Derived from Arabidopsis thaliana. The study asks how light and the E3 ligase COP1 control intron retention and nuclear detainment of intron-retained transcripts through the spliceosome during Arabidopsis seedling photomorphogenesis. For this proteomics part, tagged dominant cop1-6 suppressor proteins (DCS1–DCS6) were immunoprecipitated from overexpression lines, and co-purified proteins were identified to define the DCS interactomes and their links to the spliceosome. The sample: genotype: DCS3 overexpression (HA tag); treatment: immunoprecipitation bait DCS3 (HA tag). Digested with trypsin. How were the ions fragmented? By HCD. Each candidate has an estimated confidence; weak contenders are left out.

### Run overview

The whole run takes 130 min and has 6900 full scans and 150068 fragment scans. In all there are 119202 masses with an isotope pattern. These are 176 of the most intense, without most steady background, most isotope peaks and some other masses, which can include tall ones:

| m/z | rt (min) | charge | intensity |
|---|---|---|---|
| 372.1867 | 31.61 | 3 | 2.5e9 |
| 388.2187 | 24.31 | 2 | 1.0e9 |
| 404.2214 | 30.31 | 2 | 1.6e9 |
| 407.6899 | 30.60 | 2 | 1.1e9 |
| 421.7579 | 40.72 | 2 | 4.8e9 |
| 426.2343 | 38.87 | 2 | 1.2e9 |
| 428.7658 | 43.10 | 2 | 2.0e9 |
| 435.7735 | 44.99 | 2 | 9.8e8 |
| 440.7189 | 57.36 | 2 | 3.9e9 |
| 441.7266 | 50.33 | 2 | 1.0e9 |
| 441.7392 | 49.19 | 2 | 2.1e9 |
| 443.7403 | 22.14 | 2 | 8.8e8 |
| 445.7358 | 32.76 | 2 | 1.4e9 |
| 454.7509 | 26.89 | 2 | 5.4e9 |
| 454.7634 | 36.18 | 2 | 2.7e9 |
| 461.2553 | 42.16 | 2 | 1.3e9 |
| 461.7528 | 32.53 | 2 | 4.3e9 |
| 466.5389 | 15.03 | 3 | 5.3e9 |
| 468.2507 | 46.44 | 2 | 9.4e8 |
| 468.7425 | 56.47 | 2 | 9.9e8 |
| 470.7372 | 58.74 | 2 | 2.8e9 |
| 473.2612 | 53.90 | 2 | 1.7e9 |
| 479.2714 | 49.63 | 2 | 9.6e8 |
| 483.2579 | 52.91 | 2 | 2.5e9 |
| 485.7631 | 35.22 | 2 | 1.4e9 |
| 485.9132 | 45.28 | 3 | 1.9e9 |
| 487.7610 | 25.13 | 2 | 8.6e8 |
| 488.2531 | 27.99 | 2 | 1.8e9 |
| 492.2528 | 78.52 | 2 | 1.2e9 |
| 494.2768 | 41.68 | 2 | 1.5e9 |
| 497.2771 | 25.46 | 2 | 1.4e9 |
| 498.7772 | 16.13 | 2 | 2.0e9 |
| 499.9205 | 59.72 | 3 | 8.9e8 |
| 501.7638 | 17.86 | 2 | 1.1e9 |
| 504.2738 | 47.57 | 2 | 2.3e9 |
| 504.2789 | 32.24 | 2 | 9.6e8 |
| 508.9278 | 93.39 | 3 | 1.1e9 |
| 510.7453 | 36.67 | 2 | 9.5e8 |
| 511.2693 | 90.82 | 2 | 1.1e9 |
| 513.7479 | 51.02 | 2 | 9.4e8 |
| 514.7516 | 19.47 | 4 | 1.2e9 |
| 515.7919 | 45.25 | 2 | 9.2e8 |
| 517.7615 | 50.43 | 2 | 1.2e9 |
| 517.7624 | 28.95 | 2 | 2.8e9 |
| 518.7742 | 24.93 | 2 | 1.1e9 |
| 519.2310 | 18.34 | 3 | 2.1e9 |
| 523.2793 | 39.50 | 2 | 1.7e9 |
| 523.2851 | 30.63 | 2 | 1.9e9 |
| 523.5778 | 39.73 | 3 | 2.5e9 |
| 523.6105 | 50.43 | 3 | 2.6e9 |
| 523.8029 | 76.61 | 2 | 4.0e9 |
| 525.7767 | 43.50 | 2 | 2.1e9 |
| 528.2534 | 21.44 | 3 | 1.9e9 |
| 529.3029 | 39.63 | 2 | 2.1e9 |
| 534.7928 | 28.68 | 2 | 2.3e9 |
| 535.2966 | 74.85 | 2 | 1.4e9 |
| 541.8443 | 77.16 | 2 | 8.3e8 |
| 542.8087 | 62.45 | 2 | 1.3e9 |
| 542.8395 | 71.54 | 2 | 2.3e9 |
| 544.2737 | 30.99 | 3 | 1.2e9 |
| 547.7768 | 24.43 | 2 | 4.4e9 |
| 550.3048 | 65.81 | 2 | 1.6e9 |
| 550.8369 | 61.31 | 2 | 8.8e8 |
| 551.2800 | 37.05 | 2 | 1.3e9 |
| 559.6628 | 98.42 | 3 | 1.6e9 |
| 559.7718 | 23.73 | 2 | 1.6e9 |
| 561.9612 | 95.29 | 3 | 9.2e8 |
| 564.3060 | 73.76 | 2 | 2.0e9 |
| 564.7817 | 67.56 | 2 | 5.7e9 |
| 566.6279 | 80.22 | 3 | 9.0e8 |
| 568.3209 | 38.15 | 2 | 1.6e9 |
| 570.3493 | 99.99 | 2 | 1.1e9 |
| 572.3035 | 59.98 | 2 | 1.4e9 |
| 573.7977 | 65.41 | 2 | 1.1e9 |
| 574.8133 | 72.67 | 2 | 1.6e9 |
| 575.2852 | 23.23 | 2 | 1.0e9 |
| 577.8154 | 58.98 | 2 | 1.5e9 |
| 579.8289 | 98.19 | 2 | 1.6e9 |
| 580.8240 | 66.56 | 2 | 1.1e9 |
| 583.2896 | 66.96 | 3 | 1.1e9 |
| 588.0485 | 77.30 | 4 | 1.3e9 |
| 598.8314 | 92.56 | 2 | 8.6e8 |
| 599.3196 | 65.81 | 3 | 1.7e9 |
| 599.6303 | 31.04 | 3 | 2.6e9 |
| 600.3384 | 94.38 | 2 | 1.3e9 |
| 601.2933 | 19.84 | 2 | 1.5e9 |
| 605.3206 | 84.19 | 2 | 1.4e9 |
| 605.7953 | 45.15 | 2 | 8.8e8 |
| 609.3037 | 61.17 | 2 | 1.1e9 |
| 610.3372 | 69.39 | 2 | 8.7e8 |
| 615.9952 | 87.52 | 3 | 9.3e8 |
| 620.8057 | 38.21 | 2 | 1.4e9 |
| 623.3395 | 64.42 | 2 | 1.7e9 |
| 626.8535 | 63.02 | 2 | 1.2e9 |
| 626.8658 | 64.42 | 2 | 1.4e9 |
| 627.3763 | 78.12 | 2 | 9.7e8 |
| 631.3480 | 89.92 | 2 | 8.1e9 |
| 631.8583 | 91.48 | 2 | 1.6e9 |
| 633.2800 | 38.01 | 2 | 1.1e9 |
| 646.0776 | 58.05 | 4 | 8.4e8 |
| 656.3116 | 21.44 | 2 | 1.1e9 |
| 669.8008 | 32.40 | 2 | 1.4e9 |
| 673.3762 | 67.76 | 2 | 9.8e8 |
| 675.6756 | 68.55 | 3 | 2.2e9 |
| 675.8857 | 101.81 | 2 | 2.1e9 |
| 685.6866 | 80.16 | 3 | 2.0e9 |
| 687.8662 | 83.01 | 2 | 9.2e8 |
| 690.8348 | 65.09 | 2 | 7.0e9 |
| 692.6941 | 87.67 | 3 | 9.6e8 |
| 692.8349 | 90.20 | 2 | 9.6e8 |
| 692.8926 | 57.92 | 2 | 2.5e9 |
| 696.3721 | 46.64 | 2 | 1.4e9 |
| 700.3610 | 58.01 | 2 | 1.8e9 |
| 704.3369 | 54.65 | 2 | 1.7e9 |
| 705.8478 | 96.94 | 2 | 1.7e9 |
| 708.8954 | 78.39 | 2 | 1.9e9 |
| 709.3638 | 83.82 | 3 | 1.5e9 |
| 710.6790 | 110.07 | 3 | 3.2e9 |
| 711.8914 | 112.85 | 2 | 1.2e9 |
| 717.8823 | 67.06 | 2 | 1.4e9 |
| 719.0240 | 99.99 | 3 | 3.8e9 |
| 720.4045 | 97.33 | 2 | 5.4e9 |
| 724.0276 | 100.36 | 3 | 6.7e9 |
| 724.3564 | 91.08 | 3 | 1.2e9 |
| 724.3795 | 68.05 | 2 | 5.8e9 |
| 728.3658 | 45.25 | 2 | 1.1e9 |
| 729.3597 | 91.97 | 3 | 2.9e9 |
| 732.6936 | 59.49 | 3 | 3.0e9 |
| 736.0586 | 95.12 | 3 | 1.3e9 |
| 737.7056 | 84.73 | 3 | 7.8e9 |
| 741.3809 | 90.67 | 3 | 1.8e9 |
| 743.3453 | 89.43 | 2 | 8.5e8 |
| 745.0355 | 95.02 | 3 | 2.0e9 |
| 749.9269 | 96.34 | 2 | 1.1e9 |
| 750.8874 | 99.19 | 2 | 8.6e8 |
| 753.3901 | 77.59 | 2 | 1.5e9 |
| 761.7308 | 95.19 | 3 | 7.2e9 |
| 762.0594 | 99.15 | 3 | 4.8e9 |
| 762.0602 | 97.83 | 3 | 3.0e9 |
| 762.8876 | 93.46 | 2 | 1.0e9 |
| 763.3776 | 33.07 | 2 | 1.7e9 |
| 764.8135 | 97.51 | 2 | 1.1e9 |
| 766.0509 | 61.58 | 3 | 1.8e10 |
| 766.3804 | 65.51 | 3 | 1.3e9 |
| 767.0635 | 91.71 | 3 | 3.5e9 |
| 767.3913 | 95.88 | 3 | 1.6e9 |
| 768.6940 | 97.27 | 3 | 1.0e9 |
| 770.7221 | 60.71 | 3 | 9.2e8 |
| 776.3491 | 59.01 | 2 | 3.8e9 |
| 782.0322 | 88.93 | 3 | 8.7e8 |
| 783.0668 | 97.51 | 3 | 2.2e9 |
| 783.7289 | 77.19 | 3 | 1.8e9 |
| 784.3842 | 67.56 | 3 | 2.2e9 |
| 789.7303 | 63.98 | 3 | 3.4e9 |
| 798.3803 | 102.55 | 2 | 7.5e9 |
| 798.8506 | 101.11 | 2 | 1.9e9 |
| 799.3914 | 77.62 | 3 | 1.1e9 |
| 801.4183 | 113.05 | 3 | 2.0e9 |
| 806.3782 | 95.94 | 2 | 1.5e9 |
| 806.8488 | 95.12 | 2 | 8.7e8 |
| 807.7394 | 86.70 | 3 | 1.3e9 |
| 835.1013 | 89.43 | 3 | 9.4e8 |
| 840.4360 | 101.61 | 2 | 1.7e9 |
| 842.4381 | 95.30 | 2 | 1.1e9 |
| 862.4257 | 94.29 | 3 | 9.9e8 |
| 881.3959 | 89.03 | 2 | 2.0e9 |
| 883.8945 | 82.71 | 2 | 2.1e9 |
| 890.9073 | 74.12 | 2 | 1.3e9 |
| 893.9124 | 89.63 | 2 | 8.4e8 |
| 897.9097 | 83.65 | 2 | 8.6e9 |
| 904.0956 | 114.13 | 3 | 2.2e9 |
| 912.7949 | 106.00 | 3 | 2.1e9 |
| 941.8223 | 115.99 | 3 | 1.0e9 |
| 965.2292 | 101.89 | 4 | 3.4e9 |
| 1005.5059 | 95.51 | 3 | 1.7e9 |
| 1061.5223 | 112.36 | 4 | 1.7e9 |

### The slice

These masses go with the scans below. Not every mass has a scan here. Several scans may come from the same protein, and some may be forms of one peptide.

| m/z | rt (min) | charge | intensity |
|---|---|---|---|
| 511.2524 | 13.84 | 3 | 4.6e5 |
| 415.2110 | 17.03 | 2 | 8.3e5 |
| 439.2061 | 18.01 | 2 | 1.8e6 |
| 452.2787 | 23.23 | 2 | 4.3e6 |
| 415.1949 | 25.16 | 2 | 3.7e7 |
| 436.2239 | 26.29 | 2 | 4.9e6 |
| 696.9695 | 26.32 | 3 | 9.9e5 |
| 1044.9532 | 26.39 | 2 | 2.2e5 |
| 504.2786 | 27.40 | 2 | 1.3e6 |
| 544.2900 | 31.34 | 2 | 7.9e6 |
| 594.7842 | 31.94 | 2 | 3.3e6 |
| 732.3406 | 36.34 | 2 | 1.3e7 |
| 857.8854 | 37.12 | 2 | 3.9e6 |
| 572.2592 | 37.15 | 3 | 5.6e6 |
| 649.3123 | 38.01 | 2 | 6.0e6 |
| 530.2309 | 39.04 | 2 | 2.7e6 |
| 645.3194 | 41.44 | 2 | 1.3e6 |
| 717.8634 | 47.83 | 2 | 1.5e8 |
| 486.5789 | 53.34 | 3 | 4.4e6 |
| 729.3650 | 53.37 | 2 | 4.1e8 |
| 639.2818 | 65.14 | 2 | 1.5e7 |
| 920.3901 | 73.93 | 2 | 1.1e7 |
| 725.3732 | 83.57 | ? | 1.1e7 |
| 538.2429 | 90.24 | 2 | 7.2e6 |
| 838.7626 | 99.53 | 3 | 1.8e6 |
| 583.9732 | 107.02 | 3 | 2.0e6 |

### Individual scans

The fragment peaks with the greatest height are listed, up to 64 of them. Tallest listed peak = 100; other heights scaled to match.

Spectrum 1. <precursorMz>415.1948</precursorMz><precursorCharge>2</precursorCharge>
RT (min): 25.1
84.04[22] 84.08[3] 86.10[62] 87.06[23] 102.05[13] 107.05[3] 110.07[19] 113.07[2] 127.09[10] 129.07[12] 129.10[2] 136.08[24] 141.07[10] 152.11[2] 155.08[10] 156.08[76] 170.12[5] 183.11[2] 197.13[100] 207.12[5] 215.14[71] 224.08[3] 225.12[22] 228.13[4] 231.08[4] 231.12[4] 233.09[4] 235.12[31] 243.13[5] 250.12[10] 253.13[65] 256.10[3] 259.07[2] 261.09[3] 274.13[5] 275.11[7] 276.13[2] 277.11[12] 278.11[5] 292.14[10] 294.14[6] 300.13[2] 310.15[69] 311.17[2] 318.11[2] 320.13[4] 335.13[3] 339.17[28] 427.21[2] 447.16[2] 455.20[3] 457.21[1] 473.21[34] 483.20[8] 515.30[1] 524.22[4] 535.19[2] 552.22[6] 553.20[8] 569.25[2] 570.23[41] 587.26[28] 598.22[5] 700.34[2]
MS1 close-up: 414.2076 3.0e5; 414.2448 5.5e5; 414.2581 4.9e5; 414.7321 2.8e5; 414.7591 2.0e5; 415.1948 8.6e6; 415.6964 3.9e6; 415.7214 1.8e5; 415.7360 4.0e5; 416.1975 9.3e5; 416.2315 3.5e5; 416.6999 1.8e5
Candidate: ELNYGPH (very strong, 99%)
Source protein: Beta-galactosidase (lacZ, P00722, Escherichia coli)
What each peak is: 156.08 [y1]; 253.13 [y2]; 310.15 [y3]; 473.21 [y4]; 587.26 [y5]; 700.34 [y6]; 243.13 [b2]; 235.12 [y2-H2O]; 292.14 [y3-H2O]; 455.20 [y4-H2O]; 570.23 [y5-NH3]; 225.12 [b2-H2O]; 339.17 [b3-H2O]; 102.05 [a1]; 215.14 [a2]; 127.09 [internal-GP-CO]; 155.08 [internal-GP]; 228.13 [internal-LN]; 250.12 [internal-NY-CO]; 278.11 [internal-NY]; 335.13 [internal-NYG]; 84.04 [imm E-H2O]; 86.10 [imm L/I]; 87.06 [imm N]; 110.07 [imm H]; 136.08 [imm Y]

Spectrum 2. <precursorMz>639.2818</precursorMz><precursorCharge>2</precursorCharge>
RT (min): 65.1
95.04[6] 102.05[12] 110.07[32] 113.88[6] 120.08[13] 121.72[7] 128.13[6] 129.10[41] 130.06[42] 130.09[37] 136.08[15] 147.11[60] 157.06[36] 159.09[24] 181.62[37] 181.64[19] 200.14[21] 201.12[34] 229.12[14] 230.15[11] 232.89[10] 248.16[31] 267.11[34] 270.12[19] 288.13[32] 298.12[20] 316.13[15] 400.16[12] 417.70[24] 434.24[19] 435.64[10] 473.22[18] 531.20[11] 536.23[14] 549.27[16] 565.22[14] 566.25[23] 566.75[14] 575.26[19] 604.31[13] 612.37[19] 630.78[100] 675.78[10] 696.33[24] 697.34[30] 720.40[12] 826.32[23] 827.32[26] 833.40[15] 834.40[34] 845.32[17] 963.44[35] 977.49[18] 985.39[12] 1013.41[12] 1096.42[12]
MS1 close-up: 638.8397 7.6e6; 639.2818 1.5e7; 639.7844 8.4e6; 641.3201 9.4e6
Candidate: EWEHFDWTK (very strong, 99%)
Source protein: Uncharacterized protein F14G9.10 (F14G9.10, Q9C7K4)
What each peak is: 147.11 [y1]; 248.16 [y2]; 434.24 [y3]; 549.27 [y4]; 696.33 [y5]; 833.40 [y6]; 316.13 [b2]; 129.10 [y1-H2O]; 130.09 [y1-NH3]; 230.15 [y2-H2O]; 473.22 [y7-NH3^2]; 566.25 [y8-NH3^2]; 298.12 [b2-H2O]; 826.32 [b6-H2O]; 102.05 [a1]; 288.13 [a2]; 630.78 [p-NH3^2]; 400.16 [internal-HFD]; 110.07 [imm H]; 120.08 [imm F]; 159.09 [imm W]

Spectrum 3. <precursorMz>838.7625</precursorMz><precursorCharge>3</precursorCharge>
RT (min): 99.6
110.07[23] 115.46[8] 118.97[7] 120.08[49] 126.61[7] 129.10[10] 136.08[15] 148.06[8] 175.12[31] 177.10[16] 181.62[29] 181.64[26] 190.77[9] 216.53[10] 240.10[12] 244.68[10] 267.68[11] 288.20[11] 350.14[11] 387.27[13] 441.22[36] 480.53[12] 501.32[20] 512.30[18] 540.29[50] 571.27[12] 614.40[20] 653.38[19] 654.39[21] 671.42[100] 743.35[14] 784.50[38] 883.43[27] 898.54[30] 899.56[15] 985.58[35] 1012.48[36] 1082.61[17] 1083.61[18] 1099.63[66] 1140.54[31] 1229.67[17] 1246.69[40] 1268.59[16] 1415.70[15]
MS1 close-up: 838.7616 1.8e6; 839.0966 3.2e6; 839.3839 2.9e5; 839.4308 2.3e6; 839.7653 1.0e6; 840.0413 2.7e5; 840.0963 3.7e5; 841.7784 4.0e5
Candidate: GFVHVIDDEQQFNSNLGLNVIR (very strong, 99%)
Source protein: Uncharacterized protein F14G9.10 (F14G9.10, Q9C7K4)
What each peak is: 175.12 [y1]; 288.20 [y2]; 387.27 [y3]; 501.32 [y4]; 614.40 [y5]; 671.42 [y6]; 784.50 [y7]; 898.54 [y8]; 985.58 [y9]; 1099.63 [y10]; 1246.69 [y11]; 441.22 [b4]; 540.29 [b5]; 653.38 [b6]; 883.43 [b8]; 1012.48 [b9]; 1140.54 [b10]; 1268.59 [b11]; 654.39 [y6-NH3]; 1082.61 [y10-NH3]; 1229.67 [y11-NH3]; 177.10 [a2]; 512.30 [a5]; 110.07 [imm H]; 120.08 [imm F]; 1083.61 [y10-NH3 isotope]

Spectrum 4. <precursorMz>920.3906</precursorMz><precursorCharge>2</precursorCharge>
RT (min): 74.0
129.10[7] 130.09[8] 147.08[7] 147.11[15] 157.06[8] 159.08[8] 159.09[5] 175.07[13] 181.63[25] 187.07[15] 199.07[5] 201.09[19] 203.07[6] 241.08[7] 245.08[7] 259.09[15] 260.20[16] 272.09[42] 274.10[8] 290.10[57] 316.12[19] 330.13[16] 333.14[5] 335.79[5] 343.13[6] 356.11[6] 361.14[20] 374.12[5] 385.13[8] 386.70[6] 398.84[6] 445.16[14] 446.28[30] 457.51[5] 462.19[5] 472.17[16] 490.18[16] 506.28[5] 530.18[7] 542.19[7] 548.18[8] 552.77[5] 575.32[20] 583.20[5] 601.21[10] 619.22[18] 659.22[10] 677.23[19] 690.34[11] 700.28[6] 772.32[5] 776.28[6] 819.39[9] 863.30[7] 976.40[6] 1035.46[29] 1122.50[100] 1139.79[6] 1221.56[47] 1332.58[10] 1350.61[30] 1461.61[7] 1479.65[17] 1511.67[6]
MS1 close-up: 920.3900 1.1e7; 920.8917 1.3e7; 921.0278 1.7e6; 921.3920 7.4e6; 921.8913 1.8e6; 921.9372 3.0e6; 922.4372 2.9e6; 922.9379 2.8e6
Candidate: SSDAEEVSDTEDEWLK (very strong, 99%)
Source protein: At5g52960 (MNB8.2, Q9LVV6)
What each peak is: 147.11 [y1]; 260.20 [y2]; 446.28 [y3]; 575.32 [y4]; 690.34 [y5]; 819.39 [y6]; 1035.46 [y8]; 1122.50 [y9]; 1221.56 [y10]; 1350.61 [y11]; 1479.65 [y12]; 175.07 [b2]; 290.10 [b3]; 361.14 [b4]; 490.18 [b5]; 619.22 [b6]; 129.10 [y1-H2O]; 130.09 [y1-NH3]; 1332.58 [y11-H2O]; 157.06 [b2-H2O]; 272.09 [b3-H2O]; 343.13 [b4-H2O]; 472.17 [b5-H2O]; 601.21 [b6-H2O]; 700.28 [b7-H2O]; 147.08 [a2]; 333.14 [a4]; 462.19 [a5]; 159.08 [internal-DA-CO]; 187.07 [internal-DA]; 201.09 [internal-AE]; 203.07 [internal-SD]; 241.08 [internal-EE-H2O]; 245.08 [internal-ED]; 259.09 [internal-EE]; 274.10 [internal-SDA]; 316.12 [internal-DAE]; 330.13 [internal-AEE]; 445.16 [internal-DAEE]; 159.09 [imm W]

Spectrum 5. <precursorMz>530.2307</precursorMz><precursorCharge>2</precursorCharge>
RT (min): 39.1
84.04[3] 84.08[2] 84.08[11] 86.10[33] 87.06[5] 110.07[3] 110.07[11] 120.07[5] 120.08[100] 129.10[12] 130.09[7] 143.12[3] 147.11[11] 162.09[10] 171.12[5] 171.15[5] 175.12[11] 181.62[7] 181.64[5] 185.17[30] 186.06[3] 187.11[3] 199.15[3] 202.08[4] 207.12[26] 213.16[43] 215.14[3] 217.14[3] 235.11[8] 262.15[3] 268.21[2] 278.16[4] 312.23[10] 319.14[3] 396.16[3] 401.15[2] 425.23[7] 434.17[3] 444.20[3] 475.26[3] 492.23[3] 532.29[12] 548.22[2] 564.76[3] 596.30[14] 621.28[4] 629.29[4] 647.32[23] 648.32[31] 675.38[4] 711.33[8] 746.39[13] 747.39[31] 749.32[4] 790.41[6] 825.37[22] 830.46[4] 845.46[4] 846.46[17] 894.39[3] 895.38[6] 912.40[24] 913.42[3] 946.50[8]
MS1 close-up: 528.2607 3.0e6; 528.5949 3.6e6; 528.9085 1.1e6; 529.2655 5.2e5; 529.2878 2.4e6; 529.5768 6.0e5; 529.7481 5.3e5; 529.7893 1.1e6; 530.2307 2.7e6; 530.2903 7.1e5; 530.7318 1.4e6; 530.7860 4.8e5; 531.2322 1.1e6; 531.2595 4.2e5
Candidate: FSNDGNFMK (very strong, 99%)
Source protein: Uncharacterized protein F14G9.10 (F14G9.10, Q9C7K4)
What each peak is: 147.11 [y1]; 278.16 [y2]; 425.23 [y3]; 596.30 [y5]; 711.33 [y6]; 825.37 [y7]; 912.40 [y8]; 235.11 [b2]; 129.10 [y1-H2O]; 130.09 [y1-NH3]; 894.39 [y8-H2O]; 895.38 [y8-NH3]; 207.12 [a2]; 401.15 [internal-NDGN]; 434.17 [internal-DGNF]; 84.08 [imm K-NH3]; 87.06 [imm N]; 120.08 [imm F]

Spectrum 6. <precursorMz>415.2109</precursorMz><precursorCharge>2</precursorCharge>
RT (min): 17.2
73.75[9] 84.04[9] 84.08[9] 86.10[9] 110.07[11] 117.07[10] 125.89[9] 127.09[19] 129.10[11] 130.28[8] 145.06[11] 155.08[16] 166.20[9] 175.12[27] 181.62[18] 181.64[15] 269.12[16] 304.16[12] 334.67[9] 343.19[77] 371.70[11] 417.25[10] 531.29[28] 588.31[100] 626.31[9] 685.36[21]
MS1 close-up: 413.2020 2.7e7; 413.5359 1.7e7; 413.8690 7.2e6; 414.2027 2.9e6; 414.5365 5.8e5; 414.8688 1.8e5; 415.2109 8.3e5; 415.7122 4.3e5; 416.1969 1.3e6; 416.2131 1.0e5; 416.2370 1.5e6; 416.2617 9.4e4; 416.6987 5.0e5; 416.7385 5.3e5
Candidate: SGPGNLER (very strong, 99%)
Source protein: At5g52960 (MNB8.2, Q9LVV6)
What each peak is: 175.12 [y1]; 304.16 [y2]; 417.25 [y3]; 531.29 [y4]; 588.31 [y5]; 685.36 [y6]; 343.19 [y6^2]; 371.70 [y7^2]; 145.06 [b2]; 334.67 [y6-NH3^2]; 117.07 [a2]; 127.09 [internal-GP-CO]; 155.08 [internal-GP]; 269.12 [internal-PGN]; 84.04 [imm E-H2O]; 86.10 [imm L/I]

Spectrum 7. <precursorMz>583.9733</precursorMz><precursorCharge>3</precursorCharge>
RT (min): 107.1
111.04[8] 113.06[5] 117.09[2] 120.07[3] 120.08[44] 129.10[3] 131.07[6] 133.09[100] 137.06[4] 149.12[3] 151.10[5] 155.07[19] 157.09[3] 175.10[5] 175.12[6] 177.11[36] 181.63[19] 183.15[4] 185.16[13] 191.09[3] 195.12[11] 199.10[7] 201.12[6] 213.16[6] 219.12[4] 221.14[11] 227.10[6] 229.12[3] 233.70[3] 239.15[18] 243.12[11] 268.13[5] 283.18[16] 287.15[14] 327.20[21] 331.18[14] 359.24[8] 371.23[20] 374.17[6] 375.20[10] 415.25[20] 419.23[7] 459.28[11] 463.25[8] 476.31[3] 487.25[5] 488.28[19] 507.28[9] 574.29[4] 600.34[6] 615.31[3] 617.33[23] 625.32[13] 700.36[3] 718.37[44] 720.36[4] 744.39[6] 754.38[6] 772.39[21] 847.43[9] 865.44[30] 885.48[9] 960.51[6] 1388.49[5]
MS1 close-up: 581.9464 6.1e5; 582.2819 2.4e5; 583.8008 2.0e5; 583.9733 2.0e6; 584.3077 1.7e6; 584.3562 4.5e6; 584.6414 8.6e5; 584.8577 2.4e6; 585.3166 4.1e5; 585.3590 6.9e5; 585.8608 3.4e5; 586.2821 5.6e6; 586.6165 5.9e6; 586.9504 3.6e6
Candidate: LPTSPEFLFTEEALR (very strong, 99%)
Source protein: Mitochondrial import inner membrane translocase subunit TIM23-2 (TIM23-2, Q38820)
What each peak is: 175.12 [y1]; 359.24 [y3]; 488.28 [y4]; 617.33 [y5]; 718.37 [y6]; 865.44 [y7]; 625.32 [b6]; 772.39 [b7]; 885.48 [b8]; 700.36 [y6-H2O]; 847.43 [y7-H2O]; 960.51 [y8-H2O]; 754.38 [b7-H2O]; 183.15 [a2]; 744.39 [a7]; 374.17 [internal-PEF]; 487.25 [internal-PEFL]; 120.08 [imm F]

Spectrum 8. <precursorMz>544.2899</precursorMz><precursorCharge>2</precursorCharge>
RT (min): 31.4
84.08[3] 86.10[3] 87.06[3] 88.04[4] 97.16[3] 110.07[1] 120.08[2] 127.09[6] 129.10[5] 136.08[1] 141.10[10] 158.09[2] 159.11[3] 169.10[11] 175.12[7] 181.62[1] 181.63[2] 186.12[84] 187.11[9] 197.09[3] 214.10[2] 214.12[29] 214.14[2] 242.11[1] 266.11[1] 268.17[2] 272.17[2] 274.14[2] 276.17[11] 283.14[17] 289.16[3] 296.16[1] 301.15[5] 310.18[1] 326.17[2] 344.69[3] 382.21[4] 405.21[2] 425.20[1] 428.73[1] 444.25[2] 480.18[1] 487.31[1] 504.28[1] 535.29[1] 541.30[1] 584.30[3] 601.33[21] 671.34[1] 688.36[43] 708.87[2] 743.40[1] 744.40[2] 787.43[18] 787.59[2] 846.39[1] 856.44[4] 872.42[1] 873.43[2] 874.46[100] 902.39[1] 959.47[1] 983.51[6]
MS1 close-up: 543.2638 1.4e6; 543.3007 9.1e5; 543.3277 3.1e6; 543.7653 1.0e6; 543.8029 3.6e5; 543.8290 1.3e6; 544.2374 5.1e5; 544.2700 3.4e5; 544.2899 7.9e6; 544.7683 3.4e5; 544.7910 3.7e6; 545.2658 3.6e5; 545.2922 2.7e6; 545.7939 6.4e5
Candidate: NVSVSPVETR (very strong, 99%)
Source protein: Uncharacterized protein F14G9.10 (F14G9.10, Q9C7K4)
What each peak is: 175.12 [y1]; 276.17 [y2]; 405.21 [y3]; 504.28 [y4]; 601.33 [y5]; 688.36 [y6]; 344.69 [y6^2]; 787.43 [y7]; 874.46 [y8]; 214.12 [b2]; 301.15 [b3]; 584.30 [b6]; 158.09 [y1-NH3]; 671.34 [y6-NH3]; 428.73 [y8-H2O^2]; 197.09 [b2-NH3]; 283.14 [b3-H2O]; 382.21 [b4-H2O]; 87.06 [a1]; 186.12 [a2]; 535.29 [p-H2O^2]; 159.11 [internal-VS-CO]; 169.10 [internal-VS-H2O]; 187.11 [internal-VS]; 274.14 [internal-SVS]; 326.17 [internal-PVE]

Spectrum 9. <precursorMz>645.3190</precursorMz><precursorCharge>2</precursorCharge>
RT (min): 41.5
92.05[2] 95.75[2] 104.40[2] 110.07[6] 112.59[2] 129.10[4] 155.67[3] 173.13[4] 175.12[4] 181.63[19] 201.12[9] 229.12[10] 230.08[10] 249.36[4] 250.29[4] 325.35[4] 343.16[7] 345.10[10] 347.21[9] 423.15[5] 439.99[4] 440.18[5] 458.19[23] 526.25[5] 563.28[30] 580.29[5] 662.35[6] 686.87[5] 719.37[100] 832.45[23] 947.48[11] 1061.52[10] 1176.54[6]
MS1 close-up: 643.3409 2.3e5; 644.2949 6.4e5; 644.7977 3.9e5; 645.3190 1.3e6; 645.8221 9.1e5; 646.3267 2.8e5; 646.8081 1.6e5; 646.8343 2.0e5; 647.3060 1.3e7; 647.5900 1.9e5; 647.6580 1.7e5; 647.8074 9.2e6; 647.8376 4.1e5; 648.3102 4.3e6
Candidate: LDNDIGVSEATR (very strong, 99%)
Source protein: Beta-galactosidase (lacZ, P00722, Escherichia coli)
What each peak is: 175.12 [y1]; 347.21 [y3]; 563.28 [y5]; 662.35 [y6]; 719.37 [y7]; 832.45 [y8]; 947.48 [y9]; 1061.52 [y10]; 1176.54 [y11]; 229.12 [b2]; 343.16 [b3]; 458.19 [b4]; 440.18 [b4-H2O]; 201.12 [a2]; 230.08 [internal-DN]; 345.10 [internal-DND]

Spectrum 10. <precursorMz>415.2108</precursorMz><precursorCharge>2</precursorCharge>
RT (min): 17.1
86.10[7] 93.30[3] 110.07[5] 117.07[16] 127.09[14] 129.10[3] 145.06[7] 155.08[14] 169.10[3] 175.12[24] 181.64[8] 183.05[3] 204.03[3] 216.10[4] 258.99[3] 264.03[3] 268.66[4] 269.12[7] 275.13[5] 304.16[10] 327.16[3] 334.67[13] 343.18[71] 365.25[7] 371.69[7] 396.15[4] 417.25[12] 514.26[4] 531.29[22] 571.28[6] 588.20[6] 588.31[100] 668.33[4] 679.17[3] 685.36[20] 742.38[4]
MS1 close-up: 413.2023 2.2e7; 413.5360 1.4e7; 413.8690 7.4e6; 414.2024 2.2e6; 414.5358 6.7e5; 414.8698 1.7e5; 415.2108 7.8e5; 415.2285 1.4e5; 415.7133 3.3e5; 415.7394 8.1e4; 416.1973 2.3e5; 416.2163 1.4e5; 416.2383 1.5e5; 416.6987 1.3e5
The same precursor as scan 6 and at about the same time. Shared peaks include that scan's y1, y2, y3, y4, y5, y6, y6^2 and y7^2.
Candidate: SGPGNLER (very strong, 99%)
Source protein: At5g52960 (MNB8.2, Q9LVV6)
What each peak is: 175.12 [y1]; 304.16 [y2]; 417.25 [y3]; 531.29 [y4]; 588.31 [y5]; 685.36 [y6]; 343.18 [y6^2]; 742.38 [y7]; 371.69 [y7^2]; 145.06 [b2]; 514.26 [y4-NH3]; 571.28 [y5-NH3]; 668.33 [y6-NH3]; 334.67 [y6-NH3^2]; 396.15 [b5-NH3]; 117.07 [a2]; 127.09 [internal-GP-CO]; 155.08 [internal-GP]; 269.12 [internal-PGN]; 86.10 [imm L/I]

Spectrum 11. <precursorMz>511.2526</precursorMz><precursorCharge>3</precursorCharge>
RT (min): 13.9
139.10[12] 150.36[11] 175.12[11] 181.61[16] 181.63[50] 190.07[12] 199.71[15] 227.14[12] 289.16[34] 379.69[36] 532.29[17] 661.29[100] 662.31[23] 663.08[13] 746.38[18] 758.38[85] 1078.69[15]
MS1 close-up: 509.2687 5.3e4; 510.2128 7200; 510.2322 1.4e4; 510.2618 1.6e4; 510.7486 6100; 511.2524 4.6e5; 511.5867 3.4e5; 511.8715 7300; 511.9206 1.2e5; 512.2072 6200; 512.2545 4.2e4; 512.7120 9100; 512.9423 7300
Candidate: RESSSNIPEKDNR (strong, 90%)
Source protein: Uncharacterized protein F14G9.10 (F14G9.10, Q9C7K4)
What each peak is: 175.12 [y1]; 289.16 [y2]; 532.29 [y4]; 758.38 [y6]; 379.69 [y6^2]; 661.29 [b6]

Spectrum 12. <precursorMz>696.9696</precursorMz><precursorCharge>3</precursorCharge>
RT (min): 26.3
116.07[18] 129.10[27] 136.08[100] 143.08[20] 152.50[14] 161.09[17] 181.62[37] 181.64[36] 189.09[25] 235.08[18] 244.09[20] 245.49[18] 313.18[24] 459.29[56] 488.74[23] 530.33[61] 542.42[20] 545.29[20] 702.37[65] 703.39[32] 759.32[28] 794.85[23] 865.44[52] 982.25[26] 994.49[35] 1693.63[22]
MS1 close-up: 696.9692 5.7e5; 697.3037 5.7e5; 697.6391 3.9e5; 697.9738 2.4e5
Candidate: TSNQAADDEYEYGDAPSKK (strong, 90%)
Source protein: Uncharacterized protein F14G9.10 (F14G9.10, Q9C7K4)
What each peak is: 459.29 [y4]; 530.33 [y5]; 702.37 [y7]; 865.44 [y8]; 994.49 [y9]; 189.09 [b2]; 129.10 [y1-H2O]; 488.74 [y9-H2O^2]; 161.09 [a2]; 143.08 [internal-AA]; 244.09 [internal-GDA]; 313.18 [internal-PSK]; 136.08 [imm Y]

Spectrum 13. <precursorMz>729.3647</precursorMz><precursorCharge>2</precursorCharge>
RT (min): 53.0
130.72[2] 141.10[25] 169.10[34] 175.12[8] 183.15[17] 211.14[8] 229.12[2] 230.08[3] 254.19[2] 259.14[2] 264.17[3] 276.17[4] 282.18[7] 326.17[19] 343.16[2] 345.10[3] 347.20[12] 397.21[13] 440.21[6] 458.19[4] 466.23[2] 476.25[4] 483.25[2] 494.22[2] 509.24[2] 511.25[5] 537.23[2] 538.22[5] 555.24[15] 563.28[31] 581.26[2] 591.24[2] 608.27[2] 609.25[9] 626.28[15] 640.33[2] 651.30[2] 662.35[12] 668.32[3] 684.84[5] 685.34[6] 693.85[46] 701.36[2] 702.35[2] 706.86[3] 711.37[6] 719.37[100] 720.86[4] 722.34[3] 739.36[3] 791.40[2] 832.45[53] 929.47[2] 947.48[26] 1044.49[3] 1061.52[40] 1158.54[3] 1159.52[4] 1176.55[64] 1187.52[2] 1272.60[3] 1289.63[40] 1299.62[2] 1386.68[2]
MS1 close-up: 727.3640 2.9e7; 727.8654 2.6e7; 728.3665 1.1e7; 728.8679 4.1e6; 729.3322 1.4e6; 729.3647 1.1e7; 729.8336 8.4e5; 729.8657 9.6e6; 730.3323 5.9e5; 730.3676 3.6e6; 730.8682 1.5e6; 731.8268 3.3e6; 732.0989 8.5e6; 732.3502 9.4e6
Against scan 9, this peptide measures about 168.09 Da heavier. Shared peaks include that scan's y3, y5, y6, y7, y8, y9, y10 and y11. Moved by the same mass: that scan's b2 to 397.21 (b4 here), b3 to 511.25 (b5 here), b4 to 626.28 (b6 here).
Candidate: APLDNDIGVSEATR (very strong, 99%)
Source protein: Beta-galactosidase (lacZ, P00722, Escherichia coli)
What each peak is: 175.12 [y1]; 276.17 [y2]; 347.20 [y3]; 476.25 [y4]; 563.28 [y5]; 662.35 [y6]; 719.37 [y7]; 832.45 [y8]; 947.48 [y9]; 1061.52 [y10]; 1176.55 [y11]; 1289.63 [y12]; 1386.68 [y13]; 693.85 [y13^2]; 169.10 [b2]; 282.18 [b3]; 397.21 [b4]; 511.25 [b5]; 626.28 [b6]; 739.36 [b7]; 259.14 [y2-NH3]; 701.36 [y7-H2O]; 702.35 [y7-NH3]; 929.47 [y9-H2O]; 1044.49 [y10-NH3]; 1158.54 [y11-H2O]; 1159.52 [y11-NH3]; 1272.60 [y12-NH3]; 684.84 [y13-H2O^2]; 685.34 [y13-NH3^2]; 264.17 [b3-H2O]; 494.22 [b5-NH3]; 608.27 [b6-H2O]; 609.25 [b6-NH3]; 722.34 [b7-NH3]; 141.10 [a2]; 254.19 [a3]; 483.25 [a5]; 711.37 [a7]; 720.86 [p-NH3^2]; 183.15 [internal-PL-CO]; 211.14 [internal-PL]; 229.12 [internal-LD]; 230.08 [internal-DN]; 326.17 [internal-PLD]; 343.16 [internal-LDN]; 345.10 [internal-DND]; 440.21 [internal-PLDN]; 458.19 [internal-LDND]; 555.24 [internal-PLDND]; 668.32 [internal-PLDNDI]

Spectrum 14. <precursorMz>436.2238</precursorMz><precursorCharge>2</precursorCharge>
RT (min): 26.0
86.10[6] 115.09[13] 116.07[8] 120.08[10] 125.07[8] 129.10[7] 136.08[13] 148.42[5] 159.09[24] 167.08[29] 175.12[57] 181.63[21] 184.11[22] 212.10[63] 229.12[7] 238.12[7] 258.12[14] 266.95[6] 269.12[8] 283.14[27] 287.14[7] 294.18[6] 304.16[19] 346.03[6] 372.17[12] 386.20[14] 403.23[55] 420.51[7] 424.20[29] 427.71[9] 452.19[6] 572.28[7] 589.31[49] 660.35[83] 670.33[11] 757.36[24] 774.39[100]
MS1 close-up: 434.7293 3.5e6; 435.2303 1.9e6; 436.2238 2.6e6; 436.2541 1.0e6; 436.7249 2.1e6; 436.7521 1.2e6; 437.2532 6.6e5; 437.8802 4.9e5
Candidate: PNAWVER (very strong, 99%)
Source protein: Beta-galactosidase (lacZ, P00722, Escherichia coli)
What each peak is: 175.12 [y1]; 304.16 [y2]; 403.23 [y3]; 589.31 [y4]; 660.35 [y5]; 774.39 [y6]; 212.10 [b2]; 283.14 [b3]; 287.14 [y2-NH3]; 386.20 [y3-NH3]; 572.28 [y4-NH3]; 757.36 [y6-NH3]; 452.19 [b4-NH3]; 184.11 [a2]; 427.71 [p-NH3^2]; 229.12 [internal-VE]; 258.12 [internal-AW]; 372.17 [internal-NAW]; 159.09 [imm W]

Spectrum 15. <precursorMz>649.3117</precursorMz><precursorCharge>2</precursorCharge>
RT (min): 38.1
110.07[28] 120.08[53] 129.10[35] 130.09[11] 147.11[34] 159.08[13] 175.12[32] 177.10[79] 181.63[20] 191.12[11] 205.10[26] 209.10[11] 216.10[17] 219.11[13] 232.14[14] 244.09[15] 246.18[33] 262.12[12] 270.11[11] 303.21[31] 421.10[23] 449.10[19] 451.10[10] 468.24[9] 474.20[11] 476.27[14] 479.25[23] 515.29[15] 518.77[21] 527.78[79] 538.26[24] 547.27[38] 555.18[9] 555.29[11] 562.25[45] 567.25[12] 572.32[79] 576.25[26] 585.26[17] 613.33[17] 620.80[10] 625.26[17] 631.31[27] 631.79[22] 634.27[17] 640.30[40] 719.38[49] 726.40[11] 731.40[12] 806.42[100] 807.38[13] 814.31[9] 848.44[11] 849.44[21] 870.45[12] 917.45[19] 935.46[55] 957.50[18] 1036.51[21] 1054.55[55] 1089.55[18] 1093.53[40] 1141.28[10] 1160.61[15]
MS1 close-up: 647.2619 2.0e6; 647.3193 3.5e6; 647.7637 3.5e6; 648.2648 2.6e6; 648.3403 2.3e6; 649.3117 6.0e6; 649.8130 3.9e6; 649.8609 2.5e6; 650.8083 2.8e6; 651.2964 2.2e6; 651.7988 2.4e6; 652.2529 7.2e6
Candidate: GFGTESFGPDRK (very strong, 99%)
Source protein: Pyruvate dehydrogenase E1 component subunit alpha-1, mitochondrial (E1 ALPHA, P52901)
What each peak is: 147.11 [y1]; 303.21 [y2]; 515.29 [y4]; 572.32 [y5]; 719.38 [y6]; 806.42 [y7]; 935.46 [y8]; 468.24 [y8^2]; 1036.51 [y9]; 1093.53 [y10]; 547.27 [y10^2]; 620.80 [y11^2]; 205.10 [b2]; 262.12 [b3]; 129.10 [y1-H2O]; 130.09 [y1-NH3]; 555.29 [y5-NH3]; 917.45 [y8-H2O]; 538.26 [y10-H2O^2]; 474.20 [b5-H2O]; 567.25 [b11-H2O^2]; 177.10 [a2]; 159.08 [internal-GT]; 270.11 [internal-GPD]; 120.08 [imm F]

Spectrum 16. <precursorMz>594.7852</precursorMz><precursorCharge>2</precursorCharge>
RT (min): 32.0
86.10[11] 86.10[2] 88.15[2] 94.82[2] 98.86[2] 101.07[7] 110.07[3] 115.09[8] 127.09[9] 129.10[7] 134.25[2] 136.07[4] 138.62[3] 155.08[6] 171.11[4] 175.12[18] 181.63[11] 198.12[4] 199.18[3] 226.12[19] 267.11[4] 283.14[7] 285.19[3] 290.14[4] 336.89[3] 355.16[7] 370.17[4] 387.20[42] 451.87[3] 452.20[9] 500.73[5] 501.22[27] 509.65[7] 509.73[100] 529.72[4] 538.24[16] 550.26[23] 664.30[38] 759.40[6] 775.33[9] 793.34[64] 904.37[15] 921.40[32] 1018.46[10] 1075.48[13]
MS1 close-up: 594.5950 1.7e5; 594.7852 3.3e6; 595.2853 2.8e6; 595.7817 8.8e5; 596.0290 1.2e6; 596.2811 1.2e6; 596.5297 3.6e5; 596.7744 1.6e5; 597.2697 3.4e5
Candidate: LGPQENYPDR (very strong, 99%)
Source protein: Beta-galactosidase (lacZ, P00722, Escherichia coli)
What each peak is: 175.12 [y1]; 290.14 [y2]; 387.20 [y3]; 550.26 [y4]; 664.30 [y5]; 793.34 [y6]; 921.40 [y7]; 1018.46 [y8]; 509.73 [y8^2]; 1075.48 [y9]; 538.24 [y9^2]; 171.11 [b2]; 370.17 [y3-NH3]; 775.33 [y6-H2O]; 904.37 [y7-NH3]; 452.20 [y7-H2O^2]; 500.73 [y8-H2O^2]; 501.22 [y8-NH3^2]; 529.72 [y9-NH3^2]; 127.09 [internal-GP-CO]; 155.08 [internal-GP]; 198.12 [internal-PQ-CO]; 226.12 [internal-PQ]; 283.14 [internal-GPQ]; 355.16 [internal-PQE]; 86.10 [imm L/I]; 101.07 [imm Q]; 136.07 [imm Y]

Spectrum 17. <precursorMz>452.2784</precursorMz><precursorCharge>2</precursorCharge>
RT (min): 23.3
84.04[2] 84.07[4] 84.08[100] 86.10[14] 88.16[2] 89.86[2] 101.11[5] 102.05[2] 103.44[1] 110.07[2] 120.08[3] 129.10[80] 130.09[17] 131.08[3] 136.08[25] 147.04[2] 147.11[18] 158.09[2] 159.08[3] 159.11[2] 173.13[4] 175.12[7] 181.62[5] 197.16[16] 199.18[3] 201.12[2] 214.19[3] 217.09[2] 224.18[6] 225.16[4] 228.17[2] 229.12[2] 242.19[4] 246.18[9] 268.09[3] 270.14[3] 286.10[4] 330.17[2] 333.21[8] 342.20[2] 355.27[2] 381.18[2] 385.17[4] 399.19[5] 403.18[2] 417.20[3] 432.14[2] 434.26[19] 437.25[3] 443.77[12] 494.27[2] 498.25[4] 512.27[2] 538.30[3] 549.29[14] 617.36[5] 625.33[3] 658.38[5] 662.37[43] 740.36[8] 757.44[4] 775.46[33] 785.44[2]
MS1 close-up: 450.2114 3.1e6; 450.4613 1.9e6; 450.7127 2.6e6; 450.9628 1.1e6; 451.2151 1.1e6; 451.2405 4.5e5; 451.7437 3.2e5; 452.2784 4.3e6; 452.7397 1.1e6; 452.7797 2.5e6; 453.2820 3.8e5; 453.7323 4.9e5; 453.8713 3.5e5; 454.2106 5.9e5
Candidate: KLIDTSVK (very strong, 99%)
Source protein: Uncharacterized protein F14G9.10 (F14G9.10, Q9C7K4)
What each peak is: 147.11 [y1]; 246.18 [y2]; 333.21 [y3]; 434.26 [y4]; 549.29 [y5]; 662.37 [y6]; 775.46 [y7]; 242.19 [b2]; 355.27 [b3]; 658.38 [b6]; 757.44 [b7]; 129.10 [y1-H2O]; 130.09 [y1-NH3]; 228.17 [y2-H2O]; 224.18 [b2-H2O]; 225.16 [b2-NH3]; 101.11 [a1]; 214.19 [a2]; 443.77 [p-NH3^2]; 330.17 [internal-IDT]; 342.20 [internal-LID]; 403.18 [internal-DTSV]; 417.20 [internal-IDTS]; 84.08 [imm K-NH3]; 86.10 [imm L/I]

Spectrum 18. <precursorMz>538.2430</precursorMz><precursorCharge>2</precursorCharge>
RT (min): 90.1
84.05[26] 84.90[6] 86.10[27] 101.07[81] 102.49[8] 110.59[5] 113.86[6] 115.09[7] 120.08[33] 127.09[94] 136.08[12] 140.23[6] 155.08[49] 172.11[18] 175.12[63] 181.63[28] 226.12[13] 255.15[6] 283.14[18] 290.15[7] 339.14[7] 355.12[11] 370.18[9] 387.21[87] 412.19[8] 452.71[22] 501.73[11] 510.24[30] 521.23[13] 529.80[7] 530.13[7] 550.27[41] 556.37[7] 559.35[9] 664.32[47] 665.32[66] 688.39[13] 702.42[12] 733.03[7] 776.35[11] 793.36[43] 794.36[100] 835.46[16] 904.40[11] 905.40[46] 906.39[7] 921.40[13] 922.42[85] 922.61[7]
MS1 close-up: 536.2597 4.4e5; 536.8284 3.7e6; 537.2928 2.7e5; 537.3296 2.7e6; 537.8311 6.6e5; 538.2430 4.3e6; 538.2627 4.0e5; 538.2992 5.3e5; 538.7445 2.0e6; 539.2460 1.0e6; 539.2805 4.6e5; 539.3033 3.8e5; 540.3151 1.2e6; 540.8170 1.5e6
Against scan 16, this peptide measures about 113.08 Da lighter. Recurring here: scan 16's y1, y2, y3, y4, y5 and y6.
Candidate: GPQENYPDR (very strong, 99%)
Source protein: Beta-galactosidase (lacZ, P00722, Escherichia coli)
What each peak is: 175.12 [y1]; 290.15 [y2]; 387.21 [y3]; 550.27 [y4]; 664.32 [y5]; 793.36 [y6]; 155.08 [b2]; 283.14 [b3]; 412.19 [b4]; 370.18 [y3-NH3]; 904.40 [y7-NH3]; 127.09 [a2]; 255.15 [a3]; 84.05 [imm E-H2O]; 101.07 [imm Q]; 136.08 [imm Y]

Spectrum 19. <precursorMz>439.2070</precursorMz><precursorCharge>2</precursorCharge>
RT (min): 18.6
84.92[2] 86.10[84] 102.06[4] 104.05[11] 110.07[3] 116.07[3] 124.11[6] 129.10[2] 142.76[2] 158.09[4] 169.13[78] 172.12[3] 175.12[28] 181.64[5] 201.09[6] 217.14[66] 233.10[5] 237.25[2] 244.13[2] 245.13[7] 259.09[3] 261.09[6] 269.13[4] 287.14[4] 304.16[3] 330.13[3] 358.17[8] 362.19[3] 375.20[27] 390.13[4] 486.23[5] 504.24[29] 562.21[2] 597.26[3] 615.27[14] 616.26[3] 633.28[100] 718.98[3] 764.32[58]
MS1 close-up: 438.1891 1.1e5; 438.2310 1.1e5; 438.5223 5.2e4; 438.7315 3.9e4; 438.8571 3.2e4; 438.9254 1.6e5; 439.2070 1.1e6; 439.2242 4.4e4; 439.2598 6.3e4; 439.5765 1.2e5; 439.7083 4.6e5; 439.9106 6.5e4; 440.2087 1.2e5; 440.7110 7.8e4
Candidate: IMEEAER (moderate, 65%); alternatively LMEEAER (very weak, 30%)
The I/L forms fit the peaks equally well.
Source protein: Uncharacterized protein F14G9.10 (F14G9.10, Q9C7K4) (or a close relative)
What each peak is, assuming the first: 175.12 [y1]; 304.16 [y2]; 375.20 [y3]; 504.24 [y4]; 633.28 [y5]; 764.32 [y6]; 245.13 [b2]; 158.09 [y1-NH3]; 287.14 [y2-NH3]; 358.17 [y3-NH3]; 486.23 [y4-H2O]; 615.27 [y5-H2O]; 616.26 [y5-NH3]; 217.14 [a2]; 201.09 [internal-EA]; 233.10 [internal-ME-CO]; 259.09 [internal-EE]; 261.09 [internal-ME]; 330.13 [internal-EEA]; 390.13 [internal-MEE]; 86.10 [imm L/I]; 102.06 [imm E]; 104.05 [imm M]

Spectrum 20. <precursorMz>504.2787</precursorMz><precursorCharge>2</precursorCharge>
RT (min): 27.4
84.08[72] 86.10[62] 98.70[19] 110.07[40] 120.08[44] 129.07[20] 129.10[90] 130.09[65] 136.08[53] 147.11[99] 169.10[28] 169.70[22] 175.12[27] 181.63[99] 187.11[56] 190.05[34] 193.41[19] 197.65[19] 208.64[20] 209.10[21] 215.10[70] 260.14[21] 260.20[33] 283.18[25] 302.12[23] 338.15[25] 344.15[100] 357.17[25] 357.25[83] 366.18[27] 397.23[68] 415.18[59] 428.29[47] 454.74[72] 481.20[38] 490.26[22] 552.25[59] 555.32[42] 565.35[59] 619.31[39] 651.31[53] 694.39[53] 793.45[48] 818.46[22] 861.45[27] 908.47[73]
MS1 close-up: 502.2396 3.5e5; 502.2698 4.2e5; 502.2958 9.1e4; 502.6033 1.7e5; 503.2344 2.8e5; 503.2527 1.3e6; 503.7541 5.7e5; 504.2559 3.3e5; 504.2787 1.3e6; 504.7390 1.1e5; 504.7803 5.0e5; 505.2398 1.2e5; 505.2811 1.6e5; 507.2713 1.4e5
Candidate: VDVEHAPIK (very strong, 99%)
Source protein: RNA cytidine acetyltransferase 2 (At3g57940, Q9M2Q4)
What each peak is: 147.11 [y1]; 260.20 [y2]; 357.25 [y3]; 428.29 [y4]; 565.35 [y5]; 283.18 [y5^2]; 694.39 [y6]; 793.45 [y7]; 397.23 [y7^2]; 908.47 [y8]; 454.74 [y8^2]; 215.10 [b2]; 651.31 [b6]; 861.45 [b8]; 129.10 [y1-H2O]; 130.09 [y1-NH3]; 187.11 [a2]; 169.10 [internal-AP]; 338.15 [internal-EHA]; 344.15 [internal-DVE]; 366.18 [internal-VEH]; 481.20 [internal-DVEH]; 84.08 [imm K-NH3]; 86.10 [imm L/I]; 110.07 [imm H]

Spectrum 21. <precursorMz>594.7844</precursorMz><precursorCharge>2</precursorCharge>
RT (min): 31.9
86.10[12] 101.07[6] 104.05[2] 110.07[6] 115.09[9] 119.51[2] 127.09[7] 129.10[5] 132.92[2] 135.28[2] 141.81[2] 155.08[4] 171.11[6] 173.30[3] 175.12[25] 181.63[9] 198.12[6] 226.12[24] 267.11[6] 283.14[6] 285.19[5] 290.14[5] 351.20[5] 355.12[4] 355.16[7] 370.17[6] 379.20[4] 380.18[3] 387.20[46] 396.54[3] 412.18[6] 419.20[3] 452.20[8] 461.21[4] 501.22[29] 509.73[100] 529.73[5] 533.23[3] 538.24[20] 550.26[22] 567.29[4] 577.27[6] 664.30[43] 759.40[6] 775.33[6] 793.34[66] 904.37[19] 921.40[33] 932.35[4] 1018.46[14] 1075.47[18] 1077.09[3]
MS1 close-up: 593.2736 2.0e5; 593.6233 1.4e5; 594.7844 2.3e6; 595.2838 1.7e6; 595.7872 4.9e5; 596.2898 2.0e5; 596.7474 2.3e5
Same precursor as scan 16 and at about the same time. The peaks in common include scan 16's y4, y5, y6, y7, y8, y8^2, y9 and y9^2.
Candidate: LGPQENYPDR (very strong, 99%)
Source protein: Beta-galactosidase (lacZ, P00722, Escherichia coli)
What each peak is: 175.12 [y1]; 290.14 [y2]; 387.20 [y3]; 550.26 [y4]; 664.30 [y5]; 793.34 [y6]; 921.40 [y7]; 461.21 [y7^2]; 1018.46 [y8]; 509.73 [y8^2]; 1075.47 [y9]; 538.24 [y9^2]; 171.11 [b2]; 370.17 [y3-NH3]; 533.23 [y4-NH3]; 775.33 [y6-H2O]; 904.37 [y7-NH3]; 452.20 [y7-H2O^2]; 501.22 [y8-NH3^2]; 529.73 [y9-NH3^2]; 379.20 [b4-NH3]; 127.09 [internal-GP-CO]; 155.08 [internal-GP]; 198.12 [internal-PQ-CO]; 226.12 [internal-PQ]; 283.14 [internal-GPQ]; 355.16 [internal-PQE]; 412.18 [internal-GPQE]; 86.10 [imm L/I]; 101.07 [imm Q]

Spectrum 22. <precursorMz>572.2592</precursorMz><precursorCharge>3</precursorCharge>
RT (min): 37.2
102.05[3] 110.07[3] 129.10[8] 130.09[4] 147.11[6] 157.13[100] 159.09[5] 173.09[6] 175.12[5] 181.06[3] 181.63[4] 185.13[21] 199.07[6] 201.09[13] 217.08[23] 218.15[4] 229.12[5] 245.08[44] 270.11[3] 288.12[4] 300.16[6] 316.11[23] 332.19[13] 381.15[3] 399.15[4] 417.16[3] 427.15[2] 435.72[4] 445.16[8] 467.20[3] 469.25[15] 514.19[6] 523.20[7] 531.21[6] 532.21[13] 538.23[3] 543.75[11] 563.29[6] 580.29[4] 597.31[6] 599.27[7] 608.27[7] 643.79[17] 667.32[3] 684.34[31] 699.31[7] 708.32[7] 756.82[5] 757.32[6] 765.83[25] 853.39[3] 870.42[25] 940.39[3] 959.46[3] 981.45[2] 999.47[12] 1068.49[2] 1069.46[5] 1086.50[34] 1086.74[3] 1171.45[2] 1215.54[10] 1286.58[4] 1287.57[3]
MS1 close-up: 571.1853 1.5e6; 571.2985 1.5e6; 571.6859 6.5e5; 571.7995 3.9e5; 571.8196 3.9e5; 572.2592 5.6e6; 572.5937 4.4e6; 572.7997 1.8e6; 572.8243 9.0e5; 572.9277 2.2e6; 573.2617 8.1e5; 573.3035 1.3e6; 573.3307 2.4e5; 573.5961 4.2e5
Candidate: AIDEAESEWSQHNAK (very strong, 99%)
Source protein: Uncharacterized protein F14G9.10 (F14G9.10, Q9C7K4)
What each peak is: 147.11 [y1]; 218.15 [y2]; 332.19 [y3]; 469.25 [y4]; 597.31 [y5]; 684.34 [y6]; 870.42 [y7]; 435.72 [y7^2]; 999.47 [y8]; 1086.50 [y9]; 543.75 [y9^2]; 1215.54 [y10]; 608.27 [y10^2]; 1286.58 [y11]; 643.79 [y11^2]; 708.32 [y12^2]; 765.83 [y13^2]; 185.13 [b2]; 300.16 [b3]; 129.10 [y1-H2O]; 130.09 [y1-NH3]; 580.29 [y5-NH3]; 667.32 [y6-NH3]; 853.39 [y7-NH3]; 981.45 [y8-H2O]; 1068.49 [y9-H2O]; 599.27 [y10-H2O^2]; 699.31 [y12-H2O^2]; 756.82 [y13-H2O^2]; 157.13 [a2]; 173.09 [internal-EA-CO]; 199.07 [internal-ES-H2O]; 201.09 [internal-EA]; 217.08 [internal-ES]; 229.12 [internal-ID]; 245.08 [internal-DE]; 270.11 [internal-AES-H2O]; 288.12 [internal-AES]; 316.11 [internal-DEA]; 417.16 [internal-EAES]; 445.16 [internal-DEAE]; 467.20 [internal-SQHN]; 532.21 [internal-ESEW]; 102.05 [imm E]; 110.07 [imm H]; 159.09 [imm W]; 757.32 [y13-H2O^2 isotope]

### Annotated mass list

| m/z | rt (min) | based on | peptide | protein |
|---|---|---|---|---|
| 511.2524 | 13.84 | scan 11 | RESSSNIPEKDNR | F14G9.10 |
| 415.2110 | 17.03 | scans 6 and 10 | SGPGNLER | MNB8.2 |
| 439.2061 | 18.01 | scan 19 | IMEEAER (I or L uncertain) | F14G9.10 (or a close relative) |
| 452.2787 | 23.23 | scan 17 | KLIDTSVK | F14G9.10 |
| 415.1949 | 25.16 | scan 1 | ELNYGPH | lacZ |
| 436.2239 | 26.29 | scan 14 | PNAWVER | lacZ |
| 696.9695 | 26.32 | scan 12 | TSNQAADDEYEYGDAPSKK | F14G9.10 |
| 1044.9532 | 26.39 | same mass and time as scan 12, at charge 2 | TSNQAADDEYEYGDAPSKK | F14G9.10 |
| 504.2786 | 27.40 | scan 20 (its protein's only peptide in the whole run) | VDVEHAPIK | At3g57940 (rests on one peptide) |
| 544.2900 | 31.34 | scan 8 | NVSVSPVETR | F14G9.10 |
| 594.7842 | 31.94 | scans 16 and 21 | LGPQENYPDR | lacZ |
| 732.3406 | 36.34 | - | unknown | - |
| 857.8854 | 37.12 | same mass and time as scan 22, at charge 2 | AIDEAESEWSQHNAK | F14G9.10 |
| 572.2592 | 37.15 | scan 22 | AIDEAESEWSQHNAK | F14G9.10 |
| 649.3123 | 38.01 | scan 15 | GFGTESFGPDRK | E1 ALPHA |
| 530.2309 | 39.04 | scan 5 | FSNDGNFMK | F14G9.10 |
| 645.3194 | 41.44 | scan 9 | LDNDIGVSEATR | lacZ |
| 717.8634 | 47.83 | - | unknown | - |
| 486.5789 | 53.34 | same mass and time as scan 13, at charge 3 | APLDNDIGVSEATR | lacZ |
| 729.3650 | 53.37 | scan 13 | APLDNDIGVSEATR | lacZ |
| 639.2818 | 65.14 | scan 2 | EWEHFDWTK | F14G9.10 |
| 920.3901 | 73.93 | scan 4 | SSDAEEVSDTEDEWLK | MNB8.2 |
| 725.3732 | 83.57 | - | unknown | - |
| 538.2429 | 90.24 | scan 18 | GPQENYPDR | lacZ |
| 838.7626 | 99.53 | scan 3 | GFVHVIDDEQQFNSNLGLNVIR | F14G9.10 |
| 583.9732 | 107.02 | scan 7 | LPTSPEFLFTEEALR | TIM23-2 |

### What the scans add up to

- Scans 1, 9, 13, 14, 16, 18 and 21: 6 peptides of Beta-galactosidase (lacZ, P00722, Escherichia coli). These scans cover residues 788-801, 804-810, 901-910 and 944-950 of its 1024 residues.
- Scans 2, 3, 5, 8, 11, 12, 17, 19 and 22: 9 peptides of Uncharacterized protein F14G9.10 (F14G9.10, Q9C7K4). These scans cover residues 400-408, 416-425, 479-485, 540-558, 562-574, 699-721, 743-764 and 796-804 of its 807 residues. 1 of the peptides could also come from a close relative.
- Scans 4, 6 and 10: 2 peptides of At5g52960 (MNB8.2, Q9LVV6). These scans cover residues 64-79 and 140-147 of its 170 residues.